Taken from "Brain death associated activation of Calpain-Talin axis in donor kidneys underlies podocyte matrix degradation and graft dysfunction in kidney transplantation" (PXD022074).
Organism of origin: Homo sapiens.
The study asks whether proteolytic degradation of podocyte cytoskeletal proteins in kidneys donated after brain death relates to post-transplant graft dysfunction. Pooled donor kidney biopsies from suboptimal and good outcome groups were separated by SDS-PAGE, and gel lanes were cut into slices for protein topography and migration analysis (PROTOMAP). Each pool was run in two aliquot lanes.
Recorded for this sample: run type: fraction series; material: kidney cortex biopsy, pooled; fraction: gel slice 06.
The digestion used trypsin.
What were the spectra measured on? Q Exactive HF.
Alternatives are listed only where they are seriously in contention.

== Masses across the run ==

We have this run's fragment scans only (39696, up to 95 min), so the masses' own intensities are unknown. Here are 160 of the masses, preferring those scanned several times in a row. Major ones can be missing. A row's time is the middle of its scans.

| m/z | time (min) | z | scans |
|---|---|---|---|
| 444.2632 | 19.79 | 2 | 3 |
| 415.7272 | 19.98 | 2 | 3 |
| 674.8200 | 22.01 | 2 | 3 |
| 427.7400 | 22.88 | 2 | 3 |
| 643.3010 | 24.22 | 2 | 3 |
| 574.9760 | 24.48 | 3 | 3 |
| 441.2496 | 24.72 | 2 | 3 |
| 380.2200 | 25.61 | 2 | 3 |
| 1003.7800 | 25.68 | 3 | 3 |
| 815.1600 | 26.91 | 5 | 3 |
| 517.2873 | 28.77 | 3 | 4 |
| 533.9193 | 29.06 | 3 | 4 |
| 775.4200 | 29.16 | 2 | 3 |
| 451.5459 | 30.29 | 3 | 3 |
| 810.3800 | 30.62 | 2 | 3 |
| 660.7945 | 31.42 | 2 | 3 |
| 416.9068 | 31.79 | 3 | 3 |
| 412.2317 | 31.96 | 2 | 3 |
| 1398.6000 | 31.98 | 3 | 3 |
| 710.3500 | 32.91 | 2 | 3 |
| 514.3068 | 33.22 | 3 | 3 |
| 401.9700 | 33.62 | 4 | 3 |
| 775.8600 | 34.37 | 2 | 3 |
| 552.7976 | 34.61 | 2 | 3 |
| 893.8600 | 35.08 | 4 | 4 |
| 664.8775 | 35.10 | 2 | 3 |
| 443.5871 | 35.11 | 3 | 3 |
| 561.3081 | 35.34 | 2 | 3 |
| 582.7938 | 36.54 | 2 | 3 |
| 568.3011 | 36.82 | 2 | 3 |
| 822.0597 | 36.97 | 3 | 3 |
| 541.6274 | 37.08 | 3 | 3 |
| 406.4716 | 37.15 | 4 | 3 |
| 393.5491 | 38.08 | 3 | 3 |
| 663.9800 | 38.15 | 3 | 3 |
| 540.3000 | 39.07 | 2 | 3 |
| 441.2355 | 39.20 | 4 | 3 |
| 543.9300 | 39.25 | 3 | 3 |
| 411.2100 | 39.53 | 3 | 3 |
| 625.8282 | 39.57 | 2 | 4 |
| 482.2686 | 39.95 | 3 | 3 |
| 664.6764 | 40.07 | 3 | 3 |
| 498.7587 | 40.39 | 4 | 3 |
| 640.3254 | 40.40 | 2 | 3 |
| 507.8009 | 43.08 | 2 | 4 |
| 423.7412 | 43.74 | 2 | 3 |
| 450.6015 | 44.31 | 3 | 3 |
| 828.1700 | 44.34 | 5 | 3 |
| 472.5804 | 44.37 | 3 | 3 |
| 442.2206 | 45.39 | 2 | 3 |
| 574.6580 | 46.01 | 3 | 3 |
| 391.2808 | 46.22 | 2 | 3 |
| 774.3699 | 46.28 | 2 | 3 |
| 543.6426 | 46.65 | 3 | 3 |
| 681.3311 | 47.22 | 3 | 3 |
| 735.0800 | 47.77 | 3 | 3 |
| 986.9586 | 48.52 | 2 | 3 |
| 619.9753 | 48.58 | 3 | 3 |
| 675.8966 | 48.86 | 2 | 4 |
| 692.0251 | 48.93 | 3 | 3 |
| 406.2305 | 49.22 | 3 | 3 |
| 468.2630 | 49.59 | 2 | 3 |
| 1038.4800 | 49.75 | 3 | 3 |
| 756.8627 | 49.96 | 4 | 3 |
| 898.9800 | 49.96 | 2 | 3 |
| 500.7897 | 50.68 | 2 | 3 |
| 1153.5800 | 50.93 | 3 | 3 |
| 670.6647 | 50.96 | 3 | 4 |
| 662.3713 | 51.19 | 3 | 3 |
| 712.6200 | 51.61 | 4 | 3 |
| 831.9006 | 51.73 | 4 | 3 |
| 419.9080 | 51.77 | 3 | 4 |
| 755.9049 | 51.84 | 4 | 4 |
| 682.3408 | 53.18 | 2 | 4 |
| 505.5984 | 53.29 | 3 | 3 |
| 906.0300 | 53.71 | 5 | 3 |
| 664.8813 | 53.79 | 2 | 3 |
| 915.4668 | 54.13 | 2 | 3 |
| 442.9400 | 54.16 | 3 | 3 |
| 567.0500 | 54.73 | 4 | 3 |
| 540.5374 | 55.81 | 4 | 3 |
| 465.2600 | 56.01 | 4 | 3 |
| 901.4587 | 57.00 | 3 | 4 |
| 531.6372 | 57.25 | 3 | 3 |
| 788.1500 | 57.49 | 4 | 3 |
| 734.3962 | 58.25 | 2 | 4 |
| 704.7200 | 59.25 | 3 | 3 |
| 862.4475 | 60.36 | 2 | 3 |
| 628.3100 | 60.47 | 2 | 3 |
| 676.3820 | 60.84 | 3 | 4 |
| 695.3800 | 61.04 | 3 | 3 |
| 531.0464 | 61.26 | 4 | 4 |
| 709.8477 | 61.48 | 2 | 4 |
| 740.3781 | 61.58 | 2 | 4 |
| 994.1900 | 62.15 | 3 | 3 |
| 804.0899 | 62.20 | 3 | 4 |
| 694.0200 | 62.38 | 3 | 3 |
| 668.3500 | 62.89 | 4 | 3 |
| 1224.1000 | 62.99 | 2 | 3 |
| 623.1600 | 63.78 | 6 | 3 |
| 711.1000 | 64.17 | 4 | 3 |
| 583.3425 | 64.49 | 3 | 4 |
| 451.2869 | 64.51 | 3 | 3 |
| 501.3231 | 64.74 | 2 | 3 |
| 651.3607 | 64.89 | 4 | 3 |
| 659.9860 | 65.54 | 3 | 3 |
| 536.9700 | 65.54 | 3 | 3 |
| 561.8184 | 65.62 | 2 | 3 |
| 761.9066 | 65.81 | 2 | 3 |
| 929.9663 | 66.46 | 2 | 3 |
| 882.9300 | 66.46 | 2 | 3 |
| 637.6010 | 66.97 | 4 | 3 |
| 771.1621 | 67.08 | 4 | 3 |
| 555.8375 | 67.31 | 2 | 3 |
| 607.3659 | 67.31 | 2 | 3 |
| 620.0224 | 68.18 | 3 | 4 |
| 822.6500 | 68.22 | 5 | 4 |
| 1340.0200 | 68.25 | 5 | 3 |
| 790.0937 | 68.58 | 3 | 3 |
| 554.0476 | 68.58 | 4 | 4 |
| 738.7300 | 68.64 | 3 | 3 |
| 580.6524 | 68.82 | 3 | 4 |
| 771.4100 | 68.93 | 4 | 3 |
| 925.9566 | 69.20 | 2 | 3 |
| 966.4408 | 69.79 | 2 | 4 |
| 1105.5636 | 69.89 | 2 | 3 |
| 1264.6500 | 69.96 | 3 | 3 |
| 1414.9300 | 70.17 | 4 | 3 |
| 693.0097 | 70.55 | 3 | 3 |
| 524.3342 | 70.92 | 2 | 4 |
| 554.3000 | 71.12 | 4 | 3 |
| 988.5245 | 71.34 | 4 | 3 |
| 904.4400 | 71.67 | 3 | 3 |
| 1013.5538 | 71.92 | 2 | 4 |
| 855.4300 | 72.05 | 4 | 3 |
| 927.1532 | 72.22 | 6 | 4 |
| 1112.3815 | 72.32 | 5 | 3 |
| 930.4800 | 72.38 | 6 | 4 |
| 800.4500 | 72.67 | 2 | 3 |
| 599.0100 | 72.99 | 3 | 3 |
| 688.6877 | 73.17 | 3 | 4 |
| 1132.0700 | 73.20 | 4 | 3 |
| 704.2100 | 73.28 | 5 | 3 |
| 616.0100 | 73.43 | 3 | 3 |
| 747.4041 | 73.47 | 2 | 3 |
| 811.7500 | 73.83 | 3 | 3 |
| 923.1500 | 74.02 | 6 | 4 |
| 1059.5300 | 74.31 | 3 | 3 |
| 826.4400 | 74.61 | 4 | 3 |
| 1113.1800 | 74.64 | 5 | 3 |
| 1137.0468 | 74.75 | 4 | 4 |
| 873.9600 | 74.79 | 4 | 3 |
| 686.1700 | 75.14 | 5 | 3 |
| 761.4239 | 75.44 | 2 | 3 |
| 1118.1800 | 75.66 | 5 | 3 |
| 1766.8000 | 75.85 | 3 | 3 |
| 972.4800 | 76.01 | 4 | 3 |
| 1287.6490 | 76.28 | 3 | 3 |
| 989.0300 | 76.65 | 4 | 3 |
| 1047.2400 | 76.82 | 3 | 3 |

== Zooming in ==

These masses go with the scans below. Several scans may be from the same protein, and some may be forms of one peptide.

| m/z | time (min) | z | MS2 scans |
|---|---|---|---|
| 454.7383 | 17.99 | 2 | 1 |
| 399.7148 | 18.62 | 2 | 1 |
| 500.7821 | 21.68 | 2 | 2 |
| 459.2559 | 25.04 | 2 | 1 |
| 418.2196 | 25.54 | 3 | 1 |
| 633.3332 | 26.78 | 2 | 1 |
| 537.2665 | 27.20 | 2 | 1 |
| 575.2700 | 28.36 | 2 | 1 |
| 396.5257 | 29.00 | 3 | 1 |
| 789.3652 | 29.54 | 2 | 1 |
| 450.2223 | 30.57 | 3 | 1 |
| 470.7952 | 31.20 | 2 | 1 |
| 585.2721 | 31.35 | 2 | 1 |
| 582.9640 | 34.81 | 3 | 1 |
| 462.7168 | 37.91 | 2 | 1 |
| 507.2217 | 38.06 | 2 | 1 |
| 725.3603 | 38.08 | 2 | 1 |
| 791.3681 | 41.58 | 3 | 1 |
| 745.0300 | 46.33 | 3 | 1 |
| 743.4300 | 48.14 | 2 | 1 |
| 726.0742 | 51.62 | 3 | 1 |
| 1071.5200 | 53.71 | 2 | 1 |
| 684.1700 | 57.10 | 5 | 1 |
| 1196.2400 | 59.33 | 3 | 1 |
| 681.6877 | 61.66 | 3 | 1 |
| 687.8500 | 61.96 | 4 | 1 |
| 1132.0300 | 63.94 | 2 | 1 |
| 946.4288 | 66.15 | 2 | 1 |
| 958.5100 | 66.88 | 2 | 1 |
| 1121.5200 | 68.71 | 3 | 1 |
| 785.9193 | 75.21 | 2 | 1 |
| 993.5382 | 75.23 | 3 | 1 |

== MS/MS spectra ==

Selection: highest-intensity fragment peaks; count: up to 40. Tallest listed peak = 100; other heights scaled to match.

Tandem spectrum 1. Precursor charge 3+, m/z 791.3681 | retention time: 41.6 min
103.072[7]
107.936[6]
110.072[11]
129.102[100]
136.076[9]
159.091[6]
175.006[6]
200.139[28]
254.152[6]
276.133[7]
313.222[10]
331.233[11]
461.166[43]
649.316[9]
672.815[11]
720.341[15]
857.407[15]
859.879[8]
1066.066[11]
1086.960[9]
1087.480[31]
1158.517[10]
Peptide: AKLDNLDEEWATEHAC[Carbamidomethyl]QVSR (90%)
Fragment assignments: y9 (1087.480) | b2 (200.139) | y7 (857.407) | y6 (720.341) | y11 2+ (672.815) | imm(H) (110.072) | y10 (1158.517) | b3 (313.222) | y5 (649.316) | imm(W) (159.091)

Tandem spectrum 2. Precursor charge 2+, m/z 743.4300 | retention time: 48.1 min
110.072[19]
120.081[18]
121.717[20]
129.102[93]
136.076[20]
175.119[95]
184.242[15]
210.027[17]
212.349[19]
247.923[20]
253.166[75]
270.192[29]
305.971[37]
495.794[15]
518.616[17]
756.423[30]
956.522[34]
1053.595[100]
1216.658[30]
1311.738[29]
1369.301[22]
Peptide: LRYPVTPELLER (90%)
Fragment assignments: y9 (1053.595) | y1 (175.119) | b2-NH3 (253.166) | b8 (956.522) | y10 (1216.658) | y6 (756.423) | b11 (1311.738) | b2 (270.192) | imm(Y) (136.076)

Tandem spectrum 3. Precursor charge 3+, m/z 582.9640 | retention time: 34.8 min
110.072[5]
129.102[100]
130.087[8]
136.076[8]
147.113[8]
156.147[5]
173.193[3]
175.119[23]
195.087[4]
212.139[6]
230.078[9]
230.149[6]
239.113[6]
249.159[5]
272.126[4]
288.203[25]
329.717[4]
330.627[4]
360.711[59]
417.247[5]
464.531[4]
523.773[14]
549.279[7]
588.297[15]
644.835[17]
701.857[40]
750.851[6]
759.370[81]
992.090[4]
Peptide: TKDNLENPDFREIR (99%)
Fragment assignments: y12 2+ (759.370) | y5 2+ (360.711) | y11 2+ (701.857) | y2 (288.203) | y1 (175.119) | y10 2+ (644.835) | y9 2+ (588.297) | y8 2+ (523.773) | internal DN (230.078) | y13 3+ (549.279) | y12-NH3 2+ (750.851) | b2-H2O (212.139) | b2 (230.149) | y3 (417.247)

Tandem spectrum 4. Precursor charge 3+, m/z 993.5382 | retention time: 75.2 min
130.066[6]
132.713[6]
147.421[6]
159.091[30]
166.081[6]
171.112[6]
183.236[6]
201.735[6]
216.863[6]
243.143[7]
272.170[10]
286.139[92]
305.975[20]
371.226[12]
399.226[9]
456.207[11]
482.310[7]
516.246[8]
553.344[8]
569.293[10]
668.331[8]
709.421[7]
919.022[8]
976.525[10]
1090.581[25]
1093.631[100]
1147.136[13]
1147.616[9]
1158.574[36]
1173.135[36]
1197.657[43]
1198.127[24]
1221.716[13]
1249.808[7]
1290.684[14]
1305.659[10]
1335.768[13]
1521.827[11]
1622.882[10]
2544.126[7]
Peptide: LGDLWTLDIDTLTWNKPSLSGVAPLPR (99%)
Fragment assignments: y11 (1093.631) | b3 (286.139) | y22 2+ (1197.657) | imm(W) (159.091) | y20 2+ (1090.581) | y23 2+ (1290.684) | y12 (1221.716) | y21 2+ (1147.136) | y13 (1335.768) | a4 (371.226) | y14 (1521.827) | y15 (1622.882) | y2 (272.170) | y18 2+ (976.525) | b4 (399.226) | y17 2+ (919.022) | b6-H2O (668.331) | y5 (553.344) | internal DLWT (516.246) | y4 (482.310) | internal NK (243.143) | b2 (171.112)

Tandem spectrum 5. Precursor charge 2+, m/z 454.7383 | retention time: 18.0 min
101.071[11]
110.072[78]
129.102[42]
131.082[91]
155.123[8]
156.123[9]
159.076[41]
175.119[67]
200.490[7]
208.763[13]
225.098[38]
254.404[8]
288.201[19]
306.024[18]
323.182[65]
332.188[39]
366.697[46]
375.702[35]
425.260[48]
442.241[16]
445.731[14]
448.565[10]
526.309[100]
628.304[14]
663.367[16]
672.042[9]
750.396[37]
Peptide: SASHTHIR (99%)
Fragment assignments: y4 (526.309) | a2 (131.082) | imm(H) (110.072) | y1 (175.119) | y5-H2O 2+ (323.182) | y3 (425.260) | y6-H2O 2+ (366.697) | b2 (159.076) | y5 2+ (332.188) | internal SH (225.098) | y6 (750.396) | y6 2+ (375.702) | y2 (288.201) | y5 (663.367) | prec-H2O 2+ (445.731)

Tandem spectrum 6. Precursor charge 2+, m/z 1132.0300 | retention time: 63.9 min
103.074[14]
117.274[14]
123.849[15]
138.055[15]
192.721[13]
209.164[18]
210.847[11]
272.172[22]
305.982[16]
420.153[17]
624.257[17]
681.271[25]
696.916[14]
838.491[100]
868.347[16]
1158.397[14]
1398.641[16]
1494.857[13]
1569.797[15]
Peptide: C[Pyro-carbamidomethyl]YLFGGLANDSEDPKNNIPR (40%)
Fragment assignments: y7 (838.491) | b6 (681.271) | y2 (272.172) | b3 (420.153) | b5 (624.257) | y12 (1398.641)

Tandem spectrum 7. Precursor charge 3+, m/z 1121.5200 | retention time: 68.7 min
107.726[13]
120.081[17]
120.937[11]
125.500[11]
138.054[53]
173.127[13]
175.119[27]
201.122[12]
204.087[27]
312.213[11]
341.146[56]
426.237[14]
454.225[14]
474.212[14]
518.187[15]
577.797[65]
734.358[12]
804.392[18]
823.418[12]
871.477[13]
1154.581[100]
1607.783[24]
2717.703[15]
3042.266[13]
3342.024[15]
Peptide: LSFSDDIEQTMEEEVPQDIPPTELHFGEK isolated at M+2 (55%); else LSFSDDIEQ[Deamidated]TMEEEVPQDIPPTELHFGEK isolated at M+1 (5%)
The 1 Da shift has two readings: isotope or deamidation.
Fragment assignments (best match): y10 (1154.581) | y10 2+ (577.797) | internal PQD (341.146) | y14 (1607.783) | y14 2+ (804.392) | imm(F) (120.081) | internal EVPQ (454.225) | a2 (173.127) | b2 (201.122)

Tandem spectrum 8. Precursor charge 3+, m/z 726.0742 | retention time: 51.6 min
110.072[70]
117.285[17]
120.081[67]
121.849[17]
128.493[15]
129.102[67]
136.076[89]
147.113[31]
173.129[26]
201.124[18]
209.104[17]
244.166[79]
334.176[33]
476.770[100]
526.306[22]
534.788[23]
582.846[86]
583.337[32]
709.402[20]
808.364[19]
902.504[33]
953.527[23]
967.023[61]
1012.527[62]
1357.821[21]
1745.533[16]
Peptide: RRVNSLPEVLPILNSDEPK (90%)
Fragment assignments: b8 2+ (476.770) | b10 2+ (582.846) | y2 (244.166) | y1-H2O (129.102) | y9 (1012.527) | b17 2+ (967.023) | b16 2+ (902.504) | y1 (147.113) | internal SL-CO (173.129) | b9 2+ (526.306) | b6-NH3 (709.402) | internal SL (201.124)

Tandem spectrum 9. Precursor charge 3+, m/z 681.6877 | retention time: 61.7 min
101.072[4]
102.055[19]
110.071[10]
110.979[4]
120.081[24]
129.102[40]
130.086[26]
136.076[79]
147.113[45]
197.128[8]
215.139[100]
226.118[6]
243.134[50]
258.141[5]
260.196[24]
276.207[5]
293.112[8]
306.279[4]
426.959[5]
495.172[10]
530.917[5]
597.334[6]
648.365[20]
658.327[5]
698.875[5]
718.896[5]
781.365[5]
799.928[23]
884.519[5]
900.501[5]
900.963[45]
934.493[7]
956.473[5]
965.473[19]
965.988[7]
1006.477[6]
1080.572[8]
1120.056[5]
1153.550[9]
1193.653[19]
Peptide: LESDYEILERFPGAYLK (99%)
Fragment assignments: a2 (215.139) | imm(Y) (136.076) | b2 (243.134) | y1 (147.113) | y15 2+ (900.963) | y1-H2O (129.102) | y1-NH3 (130.086) | imm(F) (120.081) | y2 (260.196) | y13 2+ (799.928) | y6 (648.365) | imm(E) (102.055) | y10 (1193.653) | y16 2+ (965.473) | internal ESDY (495.172) | y9 (1080.572) | internal YE (293.112) | y8-NH3 (934.493) | y10 2+ (597.334) | internal PGA (226.118) | y16-H2O 2+ (956.473)

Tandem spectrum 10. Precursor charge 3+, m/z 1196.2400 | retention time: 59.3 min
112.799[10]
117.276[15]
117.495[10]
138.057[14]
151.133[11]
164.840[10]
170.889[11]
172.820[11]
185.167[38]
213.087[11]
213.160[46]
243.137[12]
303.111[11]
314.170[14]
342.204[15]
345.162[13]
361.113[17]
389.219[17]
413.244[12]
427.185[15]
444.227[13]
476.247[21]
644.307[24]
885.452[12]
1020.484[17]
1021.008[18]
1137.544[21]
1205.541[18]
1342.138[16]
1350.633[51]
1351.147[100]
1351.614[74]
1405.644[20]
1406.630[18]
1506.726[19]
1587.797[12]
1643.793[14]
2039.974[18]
Peptide: VLEAC[Carbamidomethyl]ALQPDVDSFPEGIHTSIGEQGMNLSGGQK isolated at M+2 (90%)
Fragment assignments: y26 2+ (1350.633) | b2 (213.160) | a2 (185.167) | b6 (644.307) | y22 2+ (1137.544) | y5 (476.247) | y27-H2O 2+ (1405.644) | y15 (1506.726) | y20 (2039.974) | y12 (1205.541) | y4 (389.219) | y20 2+ (1020.484) | y26-NH3 2+ (1342.138) | internal PDVD (427.185) | b3 (342.204) | internal LEA (314.170) | y16 (1643.793) | internal C[Carbamidomethyl]AL (345.162) | b8 (885.452) | b4 (413.244) | internal AC[Carbamidomethyl]A (303.111) | internal PD (213.087)

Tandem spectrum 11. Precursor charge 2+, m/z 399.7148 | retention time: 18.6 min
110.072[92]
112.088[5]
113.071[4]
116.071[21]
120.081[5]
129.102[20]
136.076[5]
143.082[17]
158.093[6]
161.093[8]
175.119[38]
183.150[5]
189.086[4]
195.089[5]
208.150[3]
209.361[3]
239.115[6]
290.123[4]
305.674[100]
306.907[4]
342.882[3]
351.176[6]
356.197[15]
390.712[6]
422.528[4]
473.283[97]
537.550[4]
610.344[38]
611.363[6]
Peptide: STHGQLR (90%)
Fragment assignments: y5 2+ (305.674) | y4 (473.283) | imm(H) (110.072) | y5 (610.344) | y1 (175.119) | y6 2+ (356.197) | a2 (161.093) | y1-NH3 (158.093) | prec-H2O 2+ (390.712) | internal TH (239.115) | internal HG (195.089) | imm(R-NH3) (112.088) | b2 (189.086)

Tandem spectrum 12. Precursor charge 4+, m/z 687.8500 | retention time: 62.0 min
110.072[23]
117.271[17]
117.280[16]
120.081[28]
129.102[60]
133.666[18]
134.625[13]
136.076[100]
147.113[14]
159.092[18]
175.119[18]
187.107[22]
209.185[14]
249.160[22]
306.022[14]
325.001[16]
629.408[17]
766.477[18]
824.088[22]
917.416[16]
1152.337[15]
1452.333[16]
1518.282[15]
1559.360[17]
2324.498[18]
Peptide: no reliable match

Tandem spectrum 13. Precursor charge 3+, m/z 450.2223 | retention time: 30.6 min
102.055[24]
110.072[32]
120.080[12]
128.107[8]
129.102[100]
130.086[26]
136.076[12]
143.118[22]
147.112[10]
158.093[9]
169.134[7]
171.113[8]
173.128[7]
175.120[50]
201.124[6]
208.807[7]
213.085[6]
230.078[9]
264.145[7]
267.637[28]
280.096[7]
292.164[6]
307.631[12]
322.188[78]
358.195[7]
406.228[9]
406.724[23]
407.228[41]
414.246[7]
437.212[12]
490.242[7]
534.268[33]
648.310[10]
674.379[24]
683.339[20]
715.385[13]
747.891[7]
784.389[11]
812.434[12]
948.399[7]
Peptide: TKDNLENPDFR (99%)
Fragment assignments: y2 (322.188) | y1 (175.120) | y4 (534.268) | y4 2+ (267.637) | imm(E) (102.055) | b6-H2O (683.339) | imm(F) (120.080) | y3 (437.212) | y5 (648.310) | y1-NH3 (158.093)

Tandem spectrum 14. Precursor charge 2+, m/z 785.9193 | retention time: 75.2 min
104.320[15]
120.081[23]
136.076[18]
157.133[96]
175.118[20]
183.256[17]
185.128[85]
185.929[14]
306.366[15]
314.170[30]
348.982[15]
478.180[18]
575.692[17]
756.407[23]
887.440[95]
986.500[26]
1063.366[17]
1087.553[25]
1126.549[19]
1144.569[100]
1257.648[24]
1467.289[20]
Peptide: ALELGTVMTVFSFR (99%)
Fragment assignments: y10 (1144.569) | a2 (157.133) | y7 (887.440) | b2 (185.128) | b3 (314.170) | y8 (986.500) | y9 (1087.553) | y11 (1257.648) | y6 (756.407) | imm(F) (120.081) | y1 (175.118) | y10-H2O (1126.549)

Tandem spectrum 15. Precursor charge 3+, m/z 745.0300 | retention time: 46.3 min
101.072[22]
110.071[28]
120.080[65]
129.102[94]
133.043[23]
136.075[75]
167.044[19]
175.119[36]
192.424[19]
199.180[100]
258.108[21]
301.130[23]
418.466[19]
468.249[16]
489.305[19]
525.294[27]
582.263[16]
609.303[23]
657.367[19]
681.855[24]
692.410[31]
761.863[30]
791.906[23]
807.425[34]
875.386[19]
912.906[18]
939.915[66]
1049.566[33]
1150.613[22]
Peptide: LLQEYC[Carbamidomethyl]M[Oxidation]ETGGKDGTFLVR (90%)
Fragment assignments: a2 (199.180) | imm(Y) (136.075) | y16 2+ (939.915) | imm(F) (120.080) | y1 (175.119) | y7 (807.425) | y10 (1049.566) | y6 (692.410) | y10 2+ (525.294) | imm(C(cam)) (133.043) | y11 (1150.613) | imm(Q) (101.072) | internal QE (258.108) | y15 2+ (875.386)

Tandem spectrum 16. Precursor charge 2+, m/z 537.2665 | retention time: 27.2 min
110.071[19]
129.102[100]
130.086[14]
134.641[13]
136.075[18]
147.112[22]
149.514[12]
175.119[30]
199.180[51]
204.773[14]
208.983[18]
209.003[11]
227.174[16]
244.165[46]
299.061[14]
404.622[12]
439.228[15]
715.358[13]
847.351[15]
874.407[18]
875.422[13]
Peptide: ILSGSC[Carbamidomethyl]PDPK (80%)
Fragment assignments: y1-H2O (129.102) | a2 (199.180) | y2 (244.165) | y1 (147.112) | b2 (227.174) | y8 (847.351) | y1-NH3 (130.086)

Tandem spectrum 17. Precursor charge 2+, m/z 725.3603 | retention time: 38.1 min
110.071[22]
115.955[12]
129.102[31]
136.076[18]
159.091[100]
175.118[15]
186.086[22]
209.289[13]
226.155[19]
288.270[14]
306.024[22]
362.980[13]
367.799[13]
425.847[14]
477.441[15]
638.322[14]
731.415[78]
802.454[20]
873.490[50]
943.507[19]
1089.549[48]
Peptide: SSWSEAAPKPFSR (99%)
Fragment assignments: imm(W) (159.091) | y6 (731.415) | y8 (873.490) | y7 (802.454) | internal PK (226.155) | y1 (175.118) | y11 2+ (638.322)

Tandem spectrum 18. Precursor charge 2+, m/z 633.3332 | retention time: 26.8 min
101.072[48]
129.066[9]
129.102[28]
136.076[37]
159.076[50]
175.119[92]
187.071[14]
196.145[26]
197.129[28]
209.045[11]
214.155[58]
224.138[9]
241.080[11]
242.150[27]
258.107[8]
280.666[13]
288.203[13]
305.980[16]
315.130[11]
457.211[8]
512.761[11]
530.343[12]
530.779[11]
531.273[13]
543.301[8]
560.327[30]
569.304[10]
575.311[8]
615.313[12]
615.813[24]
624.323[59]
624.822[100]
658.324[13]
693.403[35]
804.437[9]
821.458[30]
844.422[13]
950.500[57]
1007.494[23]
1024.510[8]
Peptide: QIYSVDQTRR (90%)
Fragment assignments: prec-NH3 2+ (624.822) | y1 (175.119) | prec-H2O 2+ (624.323) | a2 (214.155) | a1 (101.072) | imm(Y) (136.076) | y4 (560.327) | b2 (242.150) | y8-NH3 (1007.494) | y5-NH3 (658.324) | y7-NH3 (844.422) | y8 2+ (512.761) | y9 2+ (569.304) | b2-H2O (224.138) | y4-NH3 (543.301) | y8 (1024.510)
Apparently also in the isolation window: DAQEQYNKLR, 2+, precursor 632.82. Ions: b2 (187.071) | y2 (288.203) | b3 (315.130) | y4 (530.343) | y5 (693.403) | y6 (821.458) | y7 (950.500)

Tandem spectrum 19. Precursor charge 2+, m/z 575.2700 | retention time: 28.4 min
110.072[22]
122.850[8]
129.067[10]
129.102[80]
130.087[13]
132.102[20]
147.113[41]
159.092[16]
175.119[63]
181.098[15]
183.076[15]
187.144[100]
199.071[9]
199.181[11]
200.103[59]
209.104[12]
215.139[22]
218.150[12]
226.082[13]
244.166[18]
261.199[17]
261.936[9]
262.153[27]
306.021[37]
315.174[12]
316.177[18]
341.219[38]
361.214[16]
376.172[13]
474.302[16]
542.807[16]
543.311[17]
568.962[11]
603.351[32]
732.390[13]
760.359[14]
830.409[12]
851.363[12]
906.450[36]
Peptide: ENSSEELVSR (90%)
Fragment assignments: y1 (175.119) | y8 (906.450) | y5 (603.351) | y2 (262.153) | y4 (474.302) | y3 (361.214) | y6 (732.390) | b2-H2O (226.082)

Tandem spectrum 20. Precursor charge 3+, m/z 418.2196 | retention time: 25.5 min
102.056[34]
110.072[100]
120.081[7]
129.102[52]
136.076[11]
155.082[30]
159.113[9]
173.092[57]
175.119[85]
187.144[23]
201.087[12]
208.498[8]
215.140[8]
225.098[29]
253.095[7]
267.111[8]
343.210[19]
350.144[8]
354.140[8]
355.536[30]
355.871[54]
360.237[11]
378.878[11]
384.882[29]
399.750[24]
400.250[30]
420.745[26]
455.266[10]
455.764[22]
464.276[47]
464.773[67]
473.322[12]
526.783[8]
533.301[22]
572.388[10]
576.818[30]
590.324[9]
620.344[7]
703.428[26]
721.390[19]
Peptide: AEPDHMVLGKR (99%)
Fragment assignments: imm(H) (110.072) | y1 (175.119) | a2 (173.092) | imm(E) (102.056) | y7 2+ (420.745) | y6 (703.428) | y3-NH3 (343.210) | y4 (473.322) | b2 (201.087) | y3 (360.237) | y5 (572.388) | internal PDH (350.144) | y9 2+ (526.783)

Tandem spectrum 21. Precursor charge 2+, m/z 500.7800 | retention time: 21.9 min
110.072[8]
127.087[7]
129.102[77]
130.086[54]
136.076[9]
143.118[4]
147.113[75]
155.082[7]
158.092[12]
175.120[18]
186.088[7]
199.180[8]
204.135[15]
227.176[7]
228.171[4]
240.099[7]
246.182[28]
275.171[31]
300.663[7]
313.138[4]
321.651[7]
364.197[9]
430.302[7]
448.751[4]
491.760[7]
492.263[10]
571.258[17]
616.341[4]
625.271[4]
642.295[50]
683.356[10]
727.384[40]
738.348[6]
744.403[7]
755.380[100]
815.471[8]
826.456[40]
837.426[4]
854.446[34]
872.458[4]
Peptide: NANRDALVK (99%)
Fragment assignments: b7 (755.380) | y1-H2O (129.102) | y1 (147.113) | y1-NH3 (130.086) | b6 (642.295) | a8 (826.456) | a7 (727.384) | b8 (854.446) | y2 (246.182) | b5 (571.258) | a2 (158.092) | prec-NH3 2+ (492.263) | y7 (815.471) | y4 (430.302) | b2 (186.088) | b6 2+ (321.651) | b7-NH3 (738.348) | b8-NH3 (837.426) | b6-NH3 (625.271) | b6-NH3 2+ (313.138) | y2-H2O (228.171)

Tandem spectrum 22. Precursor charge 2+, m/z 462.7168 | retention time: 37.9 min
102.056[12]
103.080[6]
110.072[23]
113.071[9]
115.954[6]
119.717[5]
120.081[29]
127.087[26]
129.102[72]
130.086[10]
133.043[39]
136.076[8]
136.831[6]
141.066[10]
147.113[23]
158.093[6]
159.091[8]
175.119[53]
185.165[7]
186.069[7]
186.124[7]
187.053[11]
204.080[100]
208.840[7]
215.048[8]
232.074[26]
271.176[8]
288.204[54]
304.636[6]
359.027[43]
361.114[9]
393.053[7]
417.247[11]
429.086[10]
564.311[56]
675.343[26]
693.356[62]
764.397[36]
Peptide: C[Carbamidomethyl]AEFELR (99%)
Fragment assignments: a2 (204.080) | y5 (693.356) | y4 (564.311) | y2 (288.204) | y1 (175.119) | a1 (133.043) | y6 (764.397) | imm(F) (120.081) | y5-H2O (675.343) | b2 (232.074) | imm(E) (102.056) | y3 (417.247) | b3 (361.114) | y2-NH3 (271.176) | y1-NH3 (158.093)

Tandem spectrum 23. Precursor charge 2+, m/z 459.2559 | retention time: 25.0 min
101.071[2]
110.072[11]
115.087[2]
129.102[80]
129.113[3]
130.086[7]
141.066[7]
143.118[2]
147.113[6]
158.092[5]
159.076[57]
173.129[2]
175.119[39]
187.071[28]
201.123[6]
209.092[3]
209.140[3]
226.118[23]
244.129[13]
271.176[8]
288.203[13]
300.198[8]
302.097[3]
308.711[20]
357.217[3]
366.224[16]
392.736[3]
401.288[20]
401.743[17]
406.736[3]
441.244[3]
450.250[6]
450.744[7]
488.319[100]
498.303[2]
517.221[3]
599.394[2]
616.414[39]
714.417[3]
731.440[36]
Peptide: DADKSIIR (99%)
Fragment assignments: y4 (488.319) | a2 (159.076) | y5 (616.414) | y1 (175.119) | y6 (731.440) | b2 (187.071) | y5 2+ (308.711) | y3 (401.288) | y7 2+ (401.743) | y6 2+ (366.224) | y2 (288.203) | internal DK (244.129) | y5-NH3 2+ (300.198) | y2-NH3 (271.176) | prec-NH3 2+ (450.744) | prec-H2O 2+ (450.250) | internal SI (201.123) | y1-NH3 (158.092) | y6-NH3 (714.417) | y7-H2O 2+ (392.736) | b5 (517.221) | imm(R) (129.113) | y6-H2O 2+ (357.217) | b3 (302.097) | internal SI-CO (173.129) | y5-NH3 (599.394)

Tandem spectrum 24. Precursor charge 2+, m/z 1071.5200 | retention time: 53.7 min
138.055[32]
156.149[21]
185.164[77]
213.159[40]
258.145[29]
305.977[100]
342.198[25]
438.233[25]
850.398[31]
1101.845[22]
Peptide: VIEYTDLEKEAPWEYQK isolated at M+1 (90%)
Fragment assignments: a2 (185.164) | b2 (213.159) | y6 (850.398) | y2-NH3 (258.145) | b3 (342.198) | y3 (438.233)

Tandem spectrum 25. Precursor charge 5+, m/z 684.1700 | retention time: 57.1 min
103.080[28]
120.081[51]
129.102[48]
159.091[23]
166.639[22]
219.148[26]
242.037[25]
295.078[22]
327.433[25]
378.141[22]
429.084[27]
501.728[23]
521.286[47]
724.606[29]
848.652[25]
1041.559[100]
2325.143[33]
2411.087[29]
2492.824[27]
Peptide: AFKEVFGDLLLTKPTEASADQLPSPSQLREK isolated at M+1 (60%)
Fragment assignments: y9 (1041.559) | imm(F) (120.081) | y1-H2O (129.102) | y9 2+ (521.286)

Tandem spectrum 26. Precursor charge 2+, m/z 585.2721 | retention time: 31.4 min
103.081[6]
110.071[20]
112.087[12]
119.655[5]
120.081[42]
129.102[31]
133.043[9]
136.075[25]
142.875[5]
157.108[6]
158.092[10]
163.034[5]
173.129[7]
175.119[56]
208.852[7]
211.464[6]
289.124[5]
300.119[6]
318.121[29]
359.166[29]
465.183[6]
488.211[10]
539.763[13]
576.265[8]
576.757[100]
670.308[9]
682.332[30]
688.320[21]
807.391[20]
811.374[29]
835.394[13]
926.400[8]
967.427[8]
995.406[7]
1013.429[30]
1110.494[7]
Peptide: RSDELSFC[Carbamidomethyl]R (99%)
Fragment assignments: prec-NH3 2+ (576.757) | y1 (175.119) | imm(F) (120.081) | y8 (1013.429) | y5 (682.332) | y6 (811.374) | y2-NH3 (318.121) | b3 (359.166) | b6 (688.320) | a7 (807.391) | b7 (835.394) | imm(R-NH3) (112.087) | y1-NH3 (158.092) | b4 (488.211) | b6-H2O (670.308) | imm(C(cam)) (133.043) | y7 (926.400) | a8 (967.427) | prec-H2O 2+ (576.265) | b8 (995.406) | y1-H2O (157.108) | y3-NH3 (465.183)

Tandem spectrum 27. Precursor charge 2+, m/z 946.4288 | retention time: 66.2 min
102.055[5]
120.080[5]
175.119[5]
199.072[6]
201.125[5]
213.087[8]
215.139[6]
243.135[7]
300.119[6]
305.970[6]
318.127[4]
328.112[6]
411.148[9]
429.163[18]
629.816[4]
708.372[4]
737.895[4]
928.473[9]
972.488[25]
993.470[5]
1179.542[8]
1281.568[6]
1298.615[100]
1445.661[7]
Peptide: ESETFPNDYTLSFWR (90%)
Fragment assignments: y10 (1298.615) | y7 (972.488) | b4-H2O (429.163) | y11 (1445.661) | b2-H2O (199.072) | b3-H2O (328.112) | y10-NH3 (1281.568) | internal TL (215.139) | imm(F) (120.080) | a1 (102.055) | y1 (175.119) | y5 (708.372) | a3 (318.127)

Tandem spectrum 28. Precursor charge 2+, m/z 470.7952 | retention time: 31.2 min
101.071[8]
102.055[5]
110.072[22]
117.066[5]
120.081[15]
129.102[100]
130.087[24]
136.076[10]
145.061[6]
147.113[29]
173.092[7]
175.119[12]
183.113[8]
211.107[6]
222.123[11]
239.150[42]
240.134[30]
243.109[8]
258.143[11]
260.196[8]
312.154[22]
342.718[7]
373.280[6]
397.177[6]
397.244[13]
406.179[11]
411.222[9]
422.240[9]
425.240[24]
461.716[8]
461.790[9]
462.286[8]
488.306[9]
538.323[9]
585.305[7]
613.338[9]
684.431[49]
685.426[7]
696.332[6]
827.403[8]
Peptide: QKPVDLLK (99%)
Fragment assignments: y1-H2O (129.102) | y6 (684.431) | b2-H2O (239.150) | b2-NH3 (240.134) | y1 (147.113) | internal PVDL (425.240) | y1-NH3 (130.087) | internal PVD (312.154) | prec-H2O 2+ (461.790) | y4 (488.306) | internal PVDLL (538.323) | a1 (101.071) | prec-NH3 2+ (462.286) | y2 (260.196) | y6 2+ (342.718) | y3 (373.280)

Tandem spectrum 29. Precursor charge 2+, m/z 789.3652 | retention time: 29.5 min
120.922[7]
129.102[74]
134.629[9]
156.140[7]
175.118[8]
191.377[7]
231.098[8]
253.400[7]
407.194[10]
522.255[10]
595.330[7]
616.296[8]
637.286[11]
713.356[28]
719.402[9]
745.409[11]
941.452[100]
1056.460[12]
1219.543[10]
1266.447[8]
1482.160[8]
Peptide: TEKYDPMPPESQR (99%)
Fragment assignments: y8 (941.452) | y6 (713.356) | y9 (1056.460) | b5 (637.286) | y10 (1219.543) | internal KYD (407.194) | b4 (522.255) | y5 (616.296) | b2 (231.098) | y1 (175.118)

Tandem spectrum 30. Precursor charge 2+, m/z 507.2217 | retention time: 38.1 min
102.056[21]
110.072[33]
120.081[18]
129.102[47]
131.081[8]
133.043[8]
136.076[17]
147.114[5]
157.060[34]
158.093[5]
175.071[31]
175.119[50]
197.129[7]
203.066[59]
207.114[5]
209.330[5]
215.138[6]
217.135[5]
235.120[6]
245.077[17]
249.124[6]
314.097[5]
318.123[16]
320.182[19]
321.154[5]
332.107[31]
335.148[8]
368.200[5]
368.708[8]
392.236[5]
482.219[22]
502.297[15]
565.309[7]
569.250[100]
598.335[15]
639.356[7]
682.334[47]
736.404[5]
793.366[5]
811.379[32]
Compared with scan 26, this peptide measures about 156.10 Da lighter. The peaks in common include scan 26's y1, y5 and y6. Moved by the same mass: scan 26's b3 to 203.066 (b2 here), b4 to 332.107 (b3 here).
Peptide: SDELSFC[Carbamidomethyl]R (99%)
Fragment assignments: y4 (569.250) | b2 (203.066) | y1 (175.119) | y5 (682.334) | y6 (811.379) | a2 (175.071) | b3 (332.107) | y3 (482.219) | imm(E) (102.056) | imm(F) (120.081) | internal DE (245.077) | y2-NH3 (318.123) | y2 (335.148) | imm(C(cam)) (133.043) | b3-H2O (314.097) | y1-NH3 (158.093) | y6-H2O (793.366)

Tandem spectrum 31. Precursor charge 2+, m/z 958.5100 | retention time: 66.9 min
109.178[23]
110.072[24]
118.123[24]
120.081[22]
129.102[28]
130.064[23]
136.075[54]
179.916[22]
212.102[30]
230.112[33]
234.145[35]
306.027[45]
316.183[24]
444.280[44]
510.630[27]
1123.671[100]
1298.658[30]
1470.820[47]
Peptide: QTSEPSYPDVILIAINR (60%)
Fragment assignments: y10 (1123.671) | imm(Y) (136.075) | y13 (1470.820) | b2 (230.112) | b2-H2O (212.102)

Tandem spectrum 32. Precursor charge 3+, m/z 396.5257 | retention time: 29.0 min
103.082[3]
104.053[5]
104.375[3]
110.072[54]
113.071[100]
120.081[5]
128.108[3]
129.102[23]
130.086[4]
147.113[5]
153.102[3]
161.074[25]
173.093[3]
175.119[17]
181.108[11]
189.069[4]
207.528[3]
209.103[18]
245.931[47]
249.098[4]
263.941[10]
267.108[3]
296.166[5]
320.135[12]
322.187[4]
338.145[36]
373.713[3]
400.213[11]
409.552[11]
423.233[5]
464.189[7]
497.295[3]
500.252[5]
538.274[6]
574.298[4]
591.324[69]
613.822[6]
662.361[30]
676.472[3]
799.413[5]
Peptide: GMAEHAPATFR (99%)
Fragment assignments: y5 (591.324) | imm(H) (110.072) | internal AEH (338.145) | y6 (662.361) | a2 (161.074) | internal HA (209.103) | y1 (175.119) | internal AEH-H2O (320.135) | internal HA-CO (181.108) | y7 2+ (400.213) | y7 (799.413) | y5 2+ (296.166) | imm(M) (104.053) | imm(F) (120.081) | y3 (423.233) | y9 2+ (500.252) | y5-NH3 (574.298) | internal EH-H2O (249.098) | b2 (189.069) | y2 (322.187) | internal EH (267.108) | internal AT (173.093)

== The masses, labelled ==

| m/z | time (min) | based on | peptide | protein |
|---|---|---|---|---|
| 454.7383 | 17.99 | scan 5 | SASHTHIR | MYO7B |
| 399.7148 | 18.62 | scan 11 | STHGQLR | VCPIP1 |
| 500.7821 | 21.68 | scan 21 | NANRDALVK | PLCG2 |
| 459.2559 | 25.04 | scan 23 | DADKSIIR | IARS1 |
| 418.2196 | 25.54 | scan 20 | AEPDHMVLGKR | IARS1 |
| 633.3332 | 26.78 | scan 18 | QIYSVDQTRR | PLCG2 |
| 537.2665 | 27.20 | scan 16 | ILSGSC[Carbamidomethyl]PDPK (uncertain) | VCPIP1, if the peptide is right |
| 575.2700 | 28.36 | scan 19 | ENSSEELVSR | ABCC6 |
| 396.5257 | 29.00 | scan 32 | GMAEHAPATFR | NAT8 (or a close relative) |
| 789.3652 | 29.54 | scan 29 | TEKYDPMPPESQR | PLCG2 |
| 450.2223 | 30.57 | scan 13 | TKDNLENPDFR | PLCG2 |
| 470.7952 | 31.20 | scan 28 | QKPVDLLK | PLCG2 |
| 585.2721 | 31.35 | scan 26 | RSDELSFC[Carbamidomethyl]R | PLCG2 |
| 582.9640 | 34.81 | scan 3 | TKDNLENPDFREIR | PLCG2 |
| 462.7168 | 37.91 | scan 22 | C[Carbamidomethyl]AEFELR | PLCG2 |
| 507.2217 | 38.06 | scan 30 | SDELSFC[Carbamidomethyl]R | PLCG2 |
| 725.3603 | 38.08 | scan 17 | SSWSEAAPKPFSR | SLC28A1 |
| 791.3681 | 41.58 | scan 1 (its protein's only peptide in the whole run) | AKLDNLDEEWATEHAC[Carbamidomethyl]QVSR | ODR4 (rests on one peptide) |
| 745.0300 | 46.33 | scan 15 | LLQEYC[Carbamidomethyl]M[Oxidation]ETGGKDGTFLVR | PLCG2 |
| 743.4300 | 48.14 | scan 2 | LRYPVTPELLER | PLCG2 |
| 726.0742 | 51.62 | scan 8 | RRVNSLPEVLPILNSDEPK | ITGA6 |
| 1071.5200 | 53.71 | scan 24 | VIEYTDLEKEAPWEYQK isolated at M+1 | ABCC4 |
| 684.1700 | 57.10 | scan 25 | AFKEVFGDLLLTKPTEASADQLPSPSQLREK isolated at M+1 (uncertain) | PLCG2, if the peptide is right |
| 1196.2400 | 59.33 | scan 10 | VLEAC[Carbamidomethyl]ALQPDVDSFPEGIHTSIGEQGMNLSGGQK isolated at M+2 | ABCC6 |
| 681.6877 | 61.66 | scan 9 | LESDYEILERFPGAYLK | IARS1 |
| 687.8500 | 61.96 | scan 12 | unassigned | - |
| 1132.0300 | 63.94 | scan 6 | C[Pyro-carbamidomethyl]YLFGGLANDSEDPKNNIPR (only a guess) | HCFC1, if the peptide is right |
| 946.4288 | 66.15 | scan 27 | ESETFPNDYTLSFWR | PLCG2 |
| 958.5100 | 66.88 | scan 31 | QTSEPSYPDVILIAINR (uncertain) | MYO7B, if the peptide is right |
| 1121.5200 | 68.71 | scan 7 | LSFSDDIEQTMEEEVPQDIPPTELHFGEK isolated at M+2 (uncertain) | PLCG2, if the peptide is right |
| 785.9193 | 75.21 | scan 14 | ALELGTVMTVFSFR | PLCG2 |
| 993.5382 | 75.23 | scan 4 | LGDLWTLDIDTLTWNKPSLSGVAPLPR | HCFC1 |

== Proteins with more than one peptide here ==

- Scans 2, 3, 13, 14, 15, 18, 21, 22, 26, 27, 28, 29 and 30: 13 peptides of 1-phosphatidylinositol 4,5-bisphosphate phosphodiesterase gamma-2 (PLCG2, P16885). These scans cover residues 21-34, 149-158, 546-579, 624-630, 731-742, 784-792, 943-956, 969-976, 1045-1057 and 1225-1233 of its 1265 residues. Scans 7 and 25 may belong here too.
- Scans 9, 20 and 23: 3 peptides of Isoleucine--tRNA ligase, cytoplasmic (IARS1, P41252). These scans cover residues 269-285, 372-379 and 894-904 of its 1262 residues.
- Scans 10 and 19: 2 peptides of ATP-binding cassette sub-family C member 6 (ABCC6, O95255). These scans cover residues 242-251 and 725-758 of its 1503 residues.